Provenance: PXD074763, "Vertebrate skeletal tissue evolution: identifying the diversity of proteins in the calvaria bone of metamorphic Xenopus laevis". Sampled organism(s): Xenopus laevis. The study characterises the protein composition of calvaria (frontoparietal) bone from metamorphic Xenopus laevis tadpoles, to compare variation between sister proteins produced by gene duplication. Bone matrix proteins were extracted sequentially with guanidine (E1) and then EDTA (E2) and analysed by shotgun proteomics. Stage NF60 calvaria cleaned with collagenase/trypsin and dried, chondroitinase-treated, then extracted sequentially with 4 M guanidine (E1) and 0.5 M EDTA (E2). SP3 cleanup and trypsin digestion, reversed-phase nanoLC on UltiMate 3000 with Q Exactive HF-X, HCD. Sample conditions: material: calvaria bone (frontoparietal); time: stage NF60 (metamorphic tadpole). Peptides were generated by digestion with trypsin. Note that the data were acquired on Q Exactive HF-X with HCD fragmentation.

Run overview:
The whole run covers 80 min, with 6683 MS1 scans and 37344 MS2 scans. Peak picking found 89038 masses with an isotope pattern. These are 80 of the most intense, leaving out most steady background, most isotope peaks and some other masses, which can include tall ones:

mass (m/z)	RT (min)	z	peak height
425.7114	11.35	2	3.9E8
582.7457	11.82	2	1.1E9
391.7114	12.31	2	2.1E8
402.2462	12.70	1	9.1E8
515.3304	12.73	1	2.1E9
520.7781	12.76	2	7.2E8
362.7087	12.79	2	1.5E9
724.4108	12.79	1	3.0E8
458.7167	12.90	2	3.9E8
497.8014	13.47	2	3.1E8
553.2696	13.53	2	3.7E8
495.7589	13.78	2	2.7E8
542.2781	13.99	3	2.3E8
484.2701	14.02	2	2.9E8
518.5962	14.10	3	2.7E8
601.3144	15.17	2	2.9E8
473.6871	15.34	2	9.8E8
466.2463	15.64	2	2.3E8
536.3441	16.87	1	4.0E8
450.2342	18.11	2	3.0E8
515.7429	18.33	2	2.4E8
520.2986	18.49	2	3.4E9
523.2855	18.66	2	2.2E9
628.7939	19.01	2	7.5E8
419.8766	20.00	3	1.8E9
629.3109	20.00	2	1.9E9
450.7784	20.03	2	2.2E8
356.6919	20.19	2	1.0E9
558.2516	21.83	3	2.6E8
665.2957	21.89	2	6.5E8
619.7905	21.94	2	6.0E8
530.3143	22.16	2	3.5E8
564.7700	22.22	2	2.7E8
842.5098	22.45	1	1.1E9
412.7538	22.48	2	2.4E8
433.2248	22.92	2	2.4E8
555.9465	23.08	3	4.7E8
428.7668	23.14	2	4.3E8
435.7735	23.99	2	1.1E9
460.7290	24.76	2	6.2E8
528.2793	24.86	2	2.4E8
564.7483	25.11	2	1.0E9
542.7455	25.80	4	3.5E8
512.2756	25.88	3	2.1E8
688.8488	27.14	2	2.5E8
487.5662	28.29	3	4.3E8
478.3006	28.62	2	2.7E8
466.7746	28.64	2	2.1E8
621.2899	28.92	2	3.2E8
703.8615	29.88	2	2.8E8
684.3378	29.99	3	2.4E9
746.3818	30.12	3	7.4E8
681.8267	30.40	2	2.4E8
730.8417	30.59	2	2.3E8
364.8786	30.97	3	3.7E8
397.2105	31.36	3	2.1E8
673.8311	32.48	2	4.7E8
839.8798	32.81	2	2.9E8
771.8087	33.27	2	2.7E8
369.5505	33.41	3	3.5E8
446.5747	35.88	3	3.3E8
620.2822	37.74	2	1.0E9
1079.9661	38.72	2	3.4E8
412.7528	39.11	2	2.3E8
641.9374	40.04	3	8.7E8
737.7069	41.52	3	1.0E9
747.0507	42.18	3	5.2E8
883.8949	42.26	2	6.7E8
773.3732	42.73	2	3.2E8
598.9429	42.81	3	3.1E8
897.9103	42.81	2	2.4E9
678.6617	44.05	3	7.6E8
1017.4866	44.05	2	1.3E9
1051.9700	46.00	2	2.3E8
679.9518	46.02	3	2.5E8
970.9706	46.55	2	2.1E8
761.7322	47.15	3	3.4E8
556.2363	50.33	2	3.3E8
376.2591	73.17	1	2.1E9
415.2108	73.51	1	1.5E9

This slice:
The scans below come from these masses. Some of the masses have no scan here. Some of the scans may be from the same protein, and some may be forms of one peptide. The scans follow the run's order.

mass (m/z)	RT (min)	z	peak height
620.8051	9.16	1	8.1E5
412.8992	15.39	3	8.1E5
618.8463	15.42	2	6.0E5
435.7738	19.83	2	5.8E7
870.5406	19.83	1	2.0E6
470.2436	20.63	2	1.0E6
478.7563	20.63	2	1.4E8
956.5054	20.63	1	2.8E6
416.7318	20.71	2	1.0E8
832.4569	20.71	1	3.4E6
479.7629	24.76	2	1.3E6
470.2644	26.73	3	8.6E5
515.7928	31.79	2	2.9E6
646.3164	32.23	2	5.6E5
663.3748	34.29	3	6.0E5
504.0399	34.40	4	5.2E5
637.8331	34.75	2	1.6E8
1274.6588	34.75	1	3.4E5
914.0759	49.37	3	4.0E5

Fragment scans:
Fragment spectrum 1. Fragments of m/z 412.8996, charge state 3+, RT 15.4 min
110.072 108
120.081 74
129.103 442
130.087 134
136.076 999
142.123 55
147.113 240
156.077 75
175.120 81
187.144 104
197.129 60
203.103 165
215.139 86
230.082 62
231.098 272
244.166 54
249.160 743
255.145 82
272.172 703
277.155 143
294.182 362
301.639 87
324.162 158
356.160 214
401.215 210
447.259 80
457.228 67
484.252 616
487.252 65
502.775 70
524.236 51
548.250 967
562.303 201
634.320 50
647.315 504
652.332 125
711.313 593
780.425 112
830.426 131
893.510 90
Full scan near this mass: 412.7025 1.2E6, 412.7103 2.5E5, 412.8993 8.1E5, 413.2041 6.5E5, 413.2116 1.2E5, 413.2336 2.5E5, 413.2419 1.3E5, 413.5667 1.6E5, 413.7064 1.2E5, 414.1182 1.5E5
Interpreted peaks:
* 129.103 = y1-H2O
* 294.182 = y2
* 147.113 = y1
* 562.303 = y9++
* 277.155 = y2-NH3
* 130.087 = y1-NH3
* 652.332 = y5
* 780.425 = y6
* 187.144 = a2
* 893.510 = y7
* 215.139 = b2
* 447.259 = y7++
* 120.081 = Imm-F
* 502.775 = y8-H2O++
* 487.252 = int. KKDD
* 197.129 = b2-H2O
* 524.236 = y4
* 634.320 = y5-H2O
Leading candidate: ITEIKKDDFK
Confidence: 0.99
Could also be: n/a
From: Biglycan (bgn, Q9IB75)

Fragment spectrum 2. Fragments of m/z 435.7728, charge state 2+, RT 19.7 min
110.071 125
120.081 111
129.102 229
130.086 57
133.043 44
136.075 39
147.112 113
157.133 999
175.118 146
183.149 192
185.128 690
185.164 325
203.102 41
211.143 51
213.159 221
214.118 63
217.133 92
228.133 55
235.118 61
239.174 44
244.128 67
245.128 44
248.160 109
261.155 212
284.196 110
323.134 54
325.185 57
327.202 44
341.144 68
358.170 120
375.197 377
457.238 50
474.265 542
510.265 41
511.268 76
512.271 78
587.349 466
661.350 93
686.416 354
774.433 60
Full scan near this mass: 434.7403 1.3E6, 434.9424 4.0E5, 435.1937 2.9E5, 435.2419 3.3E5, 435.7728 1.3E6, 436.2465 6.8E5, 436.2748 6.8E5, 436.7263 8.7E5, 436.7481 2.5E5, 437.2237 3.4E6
Interpreted peaks:
* 157.133 = a2
* 185.128 = b2
* 474.265 = y4
* 587.349 = y5
* 375.197 = y3
* 686.416 = y6
* 185.164 = int. LV-CO
* 129.102 = y1-H2O
* 213.159 = int. LV
* 261.155 = y2
* 358.170 = y3-NH3
* 147.112 = y1
* 284.196 = b3
* 244.128 = y2-NH3
* 214.118 = int. VN
* 130.086 = y1-NH3
* 457.238 = y4-NH3
* 327.202 = int. IVN
Leading candidate: ALVIVNNK
Confidence: 0.98
Could also be: n/a
From: Biglycan (bgn, Q9IB75)

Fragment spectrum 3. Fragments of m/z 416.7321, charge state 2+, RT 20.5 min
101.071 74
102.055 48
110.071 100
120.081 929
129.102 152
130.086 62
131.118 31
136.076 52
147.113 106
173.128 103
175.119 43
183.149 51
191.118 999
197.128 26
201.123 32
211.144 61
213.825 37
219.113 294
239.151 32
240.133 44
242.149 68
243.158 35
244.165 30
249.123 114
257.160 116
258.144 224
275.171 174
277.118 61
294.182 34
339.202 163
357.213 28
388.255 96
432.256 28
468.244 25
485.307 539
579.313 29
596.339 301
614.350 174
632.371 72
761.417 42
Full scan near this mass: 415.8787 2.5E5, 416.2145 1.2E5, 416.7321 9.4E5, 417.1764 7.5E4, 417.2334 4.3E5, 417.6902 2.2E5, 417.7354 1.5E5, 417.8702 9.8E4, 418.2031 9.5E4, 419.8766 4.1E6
Interpreted peaks:
* 191.118 = a2
* 120.081 = Imm-F
* 485.307 = y4
* 596.339 = y5-H2O
* 219.113 = b2
* 258.144 = y2-NH3
* 614.350 = y5
* 275.171 = y2
* 339.202 = int. PLQ
* 129.102 = y1-H2O
* 257.160 = y2-H2O
* 249.123 = int. FE-CO
* 147.113 = y1
* 388.255 = y3
* 101.071 = Imm-Q
* 242.149 = int. LQ
* 130.086 = y1-NH3
* 211.144 = int. PL
* 277.118 = int. FE
* 183.149 = int. PL-CO
* 102.055 = Imm-E
* 761.417 = y6
* 243.158 = y4++
* 468.244 = int. EPLQ
Leading candidate: AFEPLQK
Confidence: 0.99
Could also be: n/a
From: Biglycan (bgn, Q9IB75)

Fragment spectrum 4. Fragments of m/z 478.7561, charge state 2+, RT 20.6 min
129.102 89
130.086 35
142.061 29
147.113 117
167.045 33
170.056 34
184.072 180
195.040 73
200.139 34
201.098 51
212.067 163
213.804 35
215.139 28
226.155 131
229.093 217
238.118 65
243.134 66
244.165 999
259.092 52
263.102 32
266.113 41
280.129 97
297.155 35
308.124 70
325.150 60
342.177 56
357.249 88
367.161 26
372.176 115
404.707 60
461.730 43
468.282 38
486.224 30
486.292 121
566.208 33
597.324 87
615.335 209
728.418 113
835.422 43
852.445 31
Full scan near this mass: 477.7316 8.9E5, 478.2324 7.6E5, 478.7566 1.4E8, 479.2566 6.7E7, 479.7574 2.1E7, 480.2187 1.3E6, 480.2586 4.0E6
Interpreted peaks:
* 244.165 = y2
* 229.093 = b2
* 615.335 = y5
* 212.067 = b2-NH3
* 226.155 = y2-H2O
* 486.292 = y4
* 147.113 = y1
* 372.176 = int. LEE
* 728.418 = y6
* 129.102 = y1-H2O
* 357.249 = y3
* 597.324 = y5-H2O
* 243.134 = int. LE
* 325.150 = b3-NH3
* 342.177 = b3
* 259.092 = int. EE
* 201.098 = a2
* 468.282 = y4-H2O
* 130.086 = y1-NH3
* 215.139 = int. LE-CO
Leading candidate: NNLEEIPK
Confidence: 0.99
Could also be: n/a
From: Biglycan (bgn, Q9IB75)

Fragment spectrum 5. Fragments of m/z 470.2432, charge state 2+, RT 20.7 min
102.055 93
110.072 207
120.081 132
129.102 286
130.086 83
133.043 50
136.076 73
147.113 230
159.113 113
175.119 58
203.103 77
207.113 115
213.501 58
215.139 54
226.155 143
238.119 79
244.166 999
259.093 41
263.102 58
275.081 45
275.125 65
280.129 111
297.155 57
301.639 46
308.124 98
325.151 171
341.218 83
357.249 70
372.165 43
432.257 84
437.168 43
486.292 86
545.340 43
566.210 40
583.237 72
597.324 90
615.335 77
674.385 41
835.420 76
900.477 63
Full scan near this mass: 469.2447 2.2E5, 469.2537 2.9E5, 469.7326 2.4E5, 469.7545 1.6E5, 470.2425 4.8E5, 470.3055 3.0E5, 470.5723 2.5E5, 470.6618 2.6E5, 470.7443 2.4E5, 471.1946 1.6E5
Interpreted peaks:
* 244.166 = y2
* 129.102 = y1-H2O
* 147.113 = y1
* 325.151 = b3
* 226.155 = y2-H2O
* 308.124 = b3-NH3
* 102.055 = Imm-E
* 597.324 = y5-H2O
* 486.292 = y4
* 130.086 = y1-NH3
* 615.335 = y5
* 583.237 = b5
* 357.249 = y3
* 297.155 = a3
* 437.168 = b4-NH3
* 259.093 = int. EE
* 566.210 = b5-NH3
Leading candidate: NN[Ammonia-loss]LEEIPK
Confidence: 0.35
Could also be: N[Ammonia-loss]NLEEIPK 0.35
From: Biglycan (bgn, Q9IB75), if the peptide is right

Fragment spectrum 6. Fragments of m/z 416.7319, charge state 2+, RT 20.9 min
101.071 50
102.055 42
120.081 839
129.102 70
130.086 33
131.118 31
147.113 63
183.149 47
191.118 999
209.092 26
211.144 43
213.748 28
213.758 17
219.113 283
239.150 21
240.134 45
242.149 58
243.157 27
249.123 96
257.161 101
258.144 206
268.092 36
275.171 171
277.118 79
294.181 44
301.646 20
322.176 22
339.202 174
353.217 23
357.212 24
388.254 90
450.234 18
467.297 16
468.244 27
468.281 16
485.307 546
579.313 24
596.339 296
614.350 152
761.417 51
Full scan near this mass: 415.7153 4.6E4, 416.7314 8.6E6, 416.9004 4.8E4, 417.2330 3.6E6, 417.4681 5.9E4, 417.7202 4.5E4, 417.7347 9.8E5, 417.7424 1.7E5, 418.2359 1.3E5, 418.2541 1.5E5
The same precursor as scan 3 and at about the same time. The peaks in common include scan 3's b2, y1, y2, y3, y4, y4++, y5 and y6.
Interpreted peaks:
* 191.118 = a2
* 120.081 = Imm-F
* 485.307 = y4
* 596.339 = y5-H2O
* 219.113 = b2
* 258.144 = y2-NH3
* 339.202 = int. PLQ
* 275.171 = y2
* 614.350 = y5
* 257.161 = y2-H2O
* 249.123 = int. FE-CO
* 388.254 = y3
* 277.118 = int. FE
* 129.102 = y1-H2O
* 147.113 = y1
* 242.149 = int. LQ
* 761.417 = y6
* 101.071 = Imm-Q
* 183.149 = int. PL-CO
* 211.144 = int. PL
* 102.055 = Imm-E
* 130.086 = y1-NH3
* 243.157 = y4++
* 468.244 = int. EPLQ
* 467.297 = y4-H2O
* 468.281 = y4-NH3
Leading candidate: AFEPLQK
Confidence: 0.99
Could also be: n/a
From: Biglycan (bgn, Q9IB75)

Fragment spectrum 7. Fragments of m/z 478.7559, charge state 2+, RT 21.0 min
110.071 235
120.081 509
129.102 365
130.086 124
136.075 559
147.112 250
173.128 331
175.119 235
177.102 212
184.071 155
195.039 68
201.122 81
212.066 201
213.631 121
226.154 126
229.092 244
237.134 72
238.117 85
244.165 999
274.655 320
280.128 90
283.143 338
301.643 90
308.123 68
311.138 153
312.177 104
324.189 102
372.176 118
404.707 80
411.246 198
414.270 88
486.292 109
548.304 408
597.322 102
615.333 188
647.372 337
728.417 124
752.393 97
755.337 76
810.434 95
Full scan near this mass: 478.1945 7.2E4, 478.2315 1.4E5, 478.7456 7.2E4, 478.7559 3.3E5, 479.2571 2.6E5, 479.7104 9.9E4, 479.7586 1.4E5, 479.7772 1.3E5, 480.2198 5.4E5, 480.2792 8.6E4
The same precursor as scan 4 and at about the same time. Shared peaks include that scan's b2, y1, y2, y4, y5 and y6.
Interpreted peaks:
* 244.165 = y2
* 129.102 = y1-H2O
* 147.112 = y1
* 229.092 = b2
* 212.066 = b2-NH3
* 615.333 = y5
* 226.154 = y2-H2O
* 728.417 = y6
* 130.086 = y1-NH3
* 372.176 = int. LEE
* 486.292 = y4
* 597.322 = y5-H2O
Leading candidate: NNLEEIPK
Confidence: 0.99
Could also be: n/a
From: Biglycan (bgn, Q9IB75)

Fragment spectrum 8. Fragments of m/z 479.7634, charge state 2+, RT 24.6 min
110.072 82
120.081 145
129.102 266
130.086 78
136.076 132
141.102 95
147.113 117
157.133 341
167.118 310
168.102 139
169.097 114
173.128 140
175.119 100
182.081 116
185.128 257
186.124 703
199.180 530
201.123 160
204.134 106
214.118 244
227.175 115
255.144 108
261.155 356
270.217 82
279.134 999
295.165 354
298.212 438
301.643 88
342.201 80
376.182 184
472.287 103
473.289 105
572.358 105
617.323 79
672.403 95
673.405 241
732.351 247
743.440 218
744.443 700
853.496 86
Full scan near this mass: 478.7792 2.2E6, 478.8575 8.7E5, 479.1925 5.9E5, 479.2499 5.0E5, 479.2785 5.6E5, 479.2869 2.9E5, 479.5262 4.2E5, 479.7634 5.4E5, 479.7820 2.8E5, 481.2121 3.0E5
Interpreted peaks:
* 199.180 = a2
* 261.155 = y2
* 129.102 = y1-H2O
* 732.351 = y6
* 376.182 = y3
* 147.113 = y1
* 227.175 = b2
* 342.201 = b3
* 617.323 = y5
* 130.086 = y1-NH3
Leading candidate: LLDLQN[Deamidated]NK
Confidence: 0.95
Could also be: n/a
From: Biglycan (bgn, Q9IB75)

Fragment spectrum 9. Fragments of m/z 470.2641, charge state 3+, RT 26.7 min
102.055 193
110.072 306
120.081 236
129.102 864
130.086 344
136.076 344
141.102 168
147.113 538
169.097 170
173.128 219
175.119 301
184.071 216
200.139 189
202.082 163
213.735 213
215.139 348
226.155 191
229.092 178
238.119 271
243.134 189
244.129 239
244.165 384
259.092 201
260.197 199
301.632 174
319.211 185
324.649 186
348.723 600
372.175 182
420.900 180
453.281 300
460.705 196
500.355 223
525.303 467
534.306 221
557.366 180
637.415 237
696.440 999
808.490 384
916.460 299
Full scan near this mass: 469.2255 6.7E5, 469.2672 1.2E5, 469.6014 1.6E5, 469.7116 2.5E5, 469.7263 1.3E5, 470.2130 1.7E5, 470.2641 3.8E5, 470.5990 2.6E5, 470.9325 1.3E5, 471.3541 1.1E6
Compared with scan 4, the neutral mass is about 452.27 Da heavier. The peaks in common include that scan's b2, y1 and y2.
Interpreted peaks:
* 696.440 = y6
* 129.102 = y1-H2O
* 348.723 = y6++
* 147.113 = y1
* 525.303 = y9-H2O++
* 244.165 = y2
* 130.086 = y1-NH3
* 453.281 = y4-H2O
* 534.306 = y9++
* 102.055 = Imm-E
* 226.155 = y2-H2O
* 372.175 = int. LEE
* 229.092 = b2
Leading candidate: NNLEEIPKNLPK
Confidence: 0.90
Could also be: n/a
From: Biglycan (bgn, Q9IB75)

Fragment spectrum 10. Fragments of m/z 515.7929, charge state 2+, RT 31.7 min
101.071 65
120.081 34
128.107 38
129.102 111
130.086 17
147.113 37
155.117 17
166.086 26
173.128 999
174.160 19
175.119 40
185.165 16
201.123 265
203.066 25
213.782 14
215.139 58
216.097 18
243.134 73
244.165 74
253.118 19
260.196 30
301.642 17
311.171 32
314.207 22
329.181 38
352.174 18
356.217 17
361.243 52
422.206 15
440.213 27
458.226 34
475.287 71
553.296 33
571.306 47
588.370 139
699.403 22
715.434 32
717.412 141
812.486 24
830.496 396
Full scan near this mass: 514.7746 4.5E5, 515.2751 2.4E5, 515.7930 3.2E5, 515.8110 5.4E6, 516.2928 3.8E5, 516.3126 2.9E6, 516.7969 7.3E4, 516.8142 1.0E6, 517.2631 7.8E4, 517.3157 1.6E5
Interpreted peaks:
* 129.102 = y1-H2O
* 244.165 = y2
* 147.113 = y1
* 715.434 = y7
* 203.066 = b2
* 130.086 = y1-NH3
Leading candidate: SDLGLTSIPK
Confidence: 0.70
Could also be: n/a
From: Biglycan (bgn, Q9IB75), if the peptide is right

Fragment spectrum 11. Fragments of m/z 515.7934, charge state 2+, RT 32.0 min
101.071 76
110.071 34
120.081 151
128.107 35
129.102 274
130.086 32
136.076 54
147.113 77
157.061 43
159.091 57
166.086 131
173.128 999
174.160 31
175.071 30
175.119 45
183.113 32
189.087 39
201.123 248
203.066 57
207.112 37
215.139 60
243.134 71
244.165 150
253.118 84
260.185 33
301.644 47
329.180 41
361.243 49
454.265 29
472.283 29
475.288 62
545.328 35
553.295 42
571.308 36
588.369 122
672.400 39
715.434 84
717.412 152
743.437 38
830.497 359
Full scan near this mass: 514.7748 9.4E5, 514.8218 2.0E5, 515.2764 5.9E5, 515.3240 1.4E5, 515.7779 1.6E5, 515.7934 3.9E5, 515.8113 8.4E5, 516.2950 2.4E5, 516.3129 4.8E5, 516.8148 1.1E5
Interpreted peaks:
* 129.102 = y1-H2O
* 244.165 = y2
* 715.434 = y7
* 147.113 = y1
* 203.066 = b2
* 545.328 = y5
* 130.086 = y1-NH3
* 175.071 = a2
Leading candidate: SDLGLTSIPK
Confidence: 0.90
Could also be: n/a
From: Biglycan (bgn, Q9IB75)

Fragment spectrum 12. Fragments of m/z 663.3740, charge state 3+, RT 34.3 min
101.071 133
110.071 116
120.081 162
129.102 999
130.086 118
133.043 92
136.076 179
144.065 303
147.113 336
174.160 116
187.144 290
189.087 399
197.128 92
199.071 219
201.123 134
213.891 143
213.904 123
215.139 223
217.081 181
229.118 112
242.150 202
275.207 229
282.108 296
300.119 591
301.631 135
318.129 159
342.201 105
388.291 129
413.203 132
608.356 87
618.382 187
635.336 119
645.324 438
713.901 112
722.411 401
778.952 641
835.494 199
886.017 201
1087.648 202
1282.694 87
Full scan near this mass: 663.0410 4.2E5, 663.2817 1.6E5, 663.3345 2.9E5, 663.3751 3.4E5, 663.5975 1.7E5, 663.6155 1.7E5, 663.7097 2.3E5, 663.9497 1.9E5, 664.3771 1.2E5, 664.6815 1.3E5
Interpreted peaks:
* 129.102 = y1-H2O
* 778.952 = y13++
* 300.119 = b3-H2O
* 722.411 = y12++
* 189.087 = a2
* 147.113 = y1
* 187.144 = int. TL-CO
* 275.207 = y2
* 215.139 = int. TL
* 199.071 = b2-H2O
* 242.150 = int. LQ
* 1087.648 = y9
* 886.017 = y15++
* 835.494 = y14++
* 618.382 = y5
* 217.081 = b2
* 318.129 = b3
* 201.123 = int. LD-CO
* 101.071 = Imm-Q
* 413.203 = b4-H2O
* 388.291 = y3
* 130.086 = y1-NH3
* 229.118 = int. LD
* 713.901 = y12-NH3++
* 342.201 = int. LLD
* 197.128 = int. TL-H2O
* 608.356 = y10++
Leading candidate: DTTLLDLQNNKITEIKK picked at isotope +1
Confidence: 0.99
Could also be: n/a
From: Biglycan (bgn, Q9IB75)

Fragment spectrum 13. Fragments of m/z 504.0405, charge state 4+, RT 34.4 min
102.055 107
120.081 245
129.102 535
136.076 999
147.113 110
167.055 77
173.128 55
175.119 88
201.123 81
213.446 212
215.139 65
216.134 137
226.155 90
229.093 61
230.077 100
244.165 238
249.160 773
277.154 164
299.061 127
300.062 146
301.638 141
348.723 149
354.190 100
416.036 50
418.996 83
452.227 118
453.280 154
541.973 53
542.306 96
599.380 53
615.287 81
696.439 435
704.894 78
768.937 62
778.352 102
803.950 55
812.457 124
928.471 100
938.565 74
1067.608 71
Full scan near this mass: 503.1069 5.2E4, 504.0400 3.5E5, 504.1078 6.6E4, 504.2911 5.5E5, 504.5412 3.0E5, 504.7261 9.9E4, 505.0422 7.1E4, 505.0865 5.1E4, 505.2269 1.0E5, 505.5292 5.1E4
Compared with scan 9, the neutral mass is about 604.36 Da heavier. Recurring here: that scan's y1, y2, y6 and y6++.
Interpreted peaks:
* 136.076 = Imm-Y
* 249.160 = a2
* 129.102 = y1-H2O
* 696.439 = y6
* 244.165 = y2
* 277.154 = b2
* 453.280 = y4-H2O
* 348.723 = y6++
* 216.134 = int. SK
* 812.457 = y14++
* 147.113 = y1
* 102.055 = Imm-E
* 542.306 = y14+++ iso1
* 226.155 = y2-H2O
* 201.123 = int. IS
* 704.894 = y12++
* 938.565 = y8
* 1067.608 = y9
* 768.937 = y13++
* 229.093 = int. NN
* 173.128 = int. IS-CO
* 541.973 = y14+++
Leading candidate: LYISKNNLEEIPKNLPK
Confidence: 0.99
Could also be: n/a
From: Biglycan (bgn, Q9IB75)

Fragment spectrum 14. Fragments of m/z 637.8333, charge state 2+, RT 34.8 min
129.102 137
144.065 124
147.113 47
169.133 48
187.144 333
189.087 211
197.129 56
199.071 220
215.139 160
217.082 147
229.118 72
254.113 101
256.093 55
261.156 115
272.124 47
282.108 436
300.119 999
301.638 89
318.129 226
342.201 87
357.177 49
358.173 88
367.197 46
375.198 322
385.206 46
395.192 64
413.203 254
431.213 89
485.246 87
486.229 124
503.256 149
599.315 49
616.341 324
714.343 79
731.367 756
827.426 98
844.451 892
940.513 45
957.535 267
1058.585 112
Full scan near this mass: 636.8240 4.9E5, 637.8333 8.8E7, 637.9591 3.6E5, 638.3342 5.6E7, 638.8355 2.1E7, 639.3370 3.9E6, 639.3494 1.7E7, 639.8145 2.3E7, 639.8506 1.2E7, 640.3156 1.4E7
Interpreted peaks:
* 300.119 = b3-H2O
* 844.451 = y7
* 731.367 = y6
* 187.144 = int. TL-CO
* 616.341 = y5
* 375.198 = y3
* 957.535 = y8
* 413.203 = b4-H2O
* 318.129 = b3
* 199.071 = b2-H2O
* 189.087 = a2
* 215.139 = int. TL
* 503.256 = y4
* 217.082 = b2
* 129.102 = y1-H2O
* 486.229 = y4-NH3
* 261.156 = y2
* 1058.585 = y9
* 827.426 = y7-NH3
* 431.213 = b4
* 358.173 = y3-NH3
* 485.246 = y4-H2O
* 342.201 = int. LLD
* 714.343 = y6-NH3
* 229.118 = int. LD
* 197.129 = int. TL-H2O
* 357.177 = int. DLQ
* 599.315 = y5-NH3
* 147.113 = y1
* 940.513 = y8-NH3
Leading candidate: DTTLLDLQNNK
Confidence: 0.99
Could also be: n/a
From: Biglycan (bgn, Q9IB75)

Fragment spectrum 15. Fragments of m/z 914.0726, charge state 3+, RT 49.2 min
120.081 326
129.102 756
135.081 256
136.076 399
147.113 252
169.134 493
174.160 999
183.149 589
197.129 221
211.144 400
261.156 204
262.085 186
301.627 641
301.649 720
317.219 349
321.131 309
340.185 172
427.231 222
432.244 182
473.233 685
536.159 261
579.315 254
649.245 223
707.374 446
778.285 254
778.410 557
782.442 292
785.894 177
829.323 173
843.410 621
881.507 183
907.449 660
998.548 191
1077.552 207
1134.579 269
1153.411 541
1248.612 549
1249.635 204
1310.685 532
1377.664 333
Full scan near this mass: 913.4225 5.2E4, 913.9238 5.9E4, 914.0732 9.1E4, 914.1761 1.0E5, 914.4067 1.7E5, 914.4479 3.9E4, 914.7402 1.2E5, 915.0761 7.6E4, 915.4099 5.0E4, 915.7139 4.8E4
Interpreted peaks:
* 129.102 = y1-H2O
* 907.449 = y9
* 778.410 = y8
* 1248.612 = y13
* 1153.411 = b10
* 707.374 = y7
* 317.219 = y3
* 1377.664 = y14
* 120.081 = Imm-F
* 1134.579 = y12
* 536.159 = b4
* 579.315 = y5
* 778.285 = b6
* 147.113 = y1
* 649.245 = b5
* 1077.552 = y11
* 262.085 = b2
* 432.244 = y4
* 785.894 = y16-NH3++
* 340.185 = int. PLE
Leading candidate: NM[Oxidation]NC[Carbamidomethyl]IEM[Oxidation]GGNPLENGGIEAGAFDGLK
Confidence: 0.99
Could also be: n/a
From: Biglycan (bgn, Q9IB75)

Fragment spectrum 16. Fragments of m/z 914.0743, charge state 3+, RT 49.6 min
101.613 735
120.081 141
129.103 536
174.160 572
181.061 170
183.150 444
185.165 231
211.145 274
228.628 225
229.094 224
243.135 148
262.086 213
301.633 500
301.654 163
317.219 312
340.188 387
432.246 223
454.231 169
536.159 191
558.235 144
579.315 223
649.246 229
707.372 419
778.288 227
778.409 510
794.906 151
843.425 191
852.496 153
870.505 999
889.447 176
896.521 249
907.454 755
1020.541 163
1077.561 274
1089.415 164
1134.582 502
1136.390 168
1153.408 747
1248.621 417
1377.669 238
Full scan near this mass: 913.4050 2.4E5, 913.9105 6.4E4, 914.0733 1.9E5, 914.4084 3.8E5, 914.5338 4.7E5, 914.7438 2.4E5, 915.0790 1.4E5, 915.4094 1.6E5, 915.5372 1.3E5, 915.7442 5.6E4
Same precursor as scan 15 and at about the same time. Shared peaks include that scan's y5, y7, y8, y9, y11, y12, y13 and y14.
Interpreted peaks:
* 907.454 = y9
* 1153.408 = b10
* 129.103 = y1-H2O
* 778.409 = y8
* 1134.582 = y12
* 183.150 = int. PL-CO
* 707.372 = y7
* 1248.621 = y13
* 340.188 = int. PLE
* 317.219 = y3
* 211.145 = int. PL
* 1077.561 = y11
* 1377.669 = y14
* 649.246 = b5
* 778.288 = b6
* 229.094 = int. GGN
* 432.246 = y4
* 579.315 = y5
* 262.086 = b2
* 536.159 = b4
* 889.447 = y9-H2O
* 454.231 = y9++
* 1136.390 = b10-NH3
* 1089.415 = b10-CH4SO
* 1020.541 = y10
* 243.135 = int. IE
* 120.081 = Imm-F
Leading candidate: NM[Oxidation]NC[Carbamidomethyl]IEM[Oxidation]GGNPLENGGIEAGAFDGLK
Confidence: 0.99
Could also be: n/a
From: Biglycan (bgn, Q9IB75)

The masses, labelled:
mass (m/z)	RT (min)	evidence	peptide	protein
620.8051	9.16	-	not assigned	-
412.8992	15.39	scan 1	ITEIKKDDFK	bgn
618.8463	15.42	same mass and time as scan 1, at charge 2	ITEIKKDDFK	bgn
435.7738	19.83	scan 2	ALVIVNNK	bgn
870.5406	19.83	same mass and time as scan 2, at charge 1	ALVIVNNK	bgn
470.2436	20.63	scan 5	NN[Ammonia-loss]LEEIPK (only a guess)	bgn, if the peptide is right
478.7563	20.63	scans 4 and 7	NNLEEIPK	bgn
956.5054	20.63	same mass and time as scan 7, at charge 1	NNLEEIPK	bgn
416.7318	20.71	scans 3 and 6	AFEPLQK	bgn
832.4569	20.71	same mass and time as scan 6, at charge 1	AFEPLQK	bgn
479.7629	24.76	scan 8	LLDLQN[Deamidated]NK	bgn
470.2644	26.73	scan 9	NNLEEIPKNLPK	bgn
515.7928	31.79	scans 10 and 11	SDLGLTSIPK	bgn
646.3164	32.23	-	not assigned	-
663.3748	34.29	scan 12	DTTLLDLQNNKITEIKK picked at isotope +1	bgn
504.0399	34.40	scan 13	LYISKNNLEEIPKNLPK	bgn
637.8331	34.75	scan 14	DTTLLDLQNNK	bgn
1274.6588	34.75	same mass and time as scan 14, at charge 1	DTTLLDLQNNK	bgn
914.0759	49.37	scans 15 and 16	NM[Oxidation]NC[Carbamidomethyl]IEM[Oxidation]GGNPLENGGIEAGAFDGLK	bgn

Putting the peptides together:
- Scans 1, 2, 3, 4, 6, 7, 8, 9, 11, 12, 13, 14, 15 and 16: 11 peptides of Biglycan (bgn, Q9IB75). These scans cover residues 77-86, 91-111, 118-125, 133-139, 143-159 and 184-209 of its 368 residues. Scans 5 and 10 may belong here too.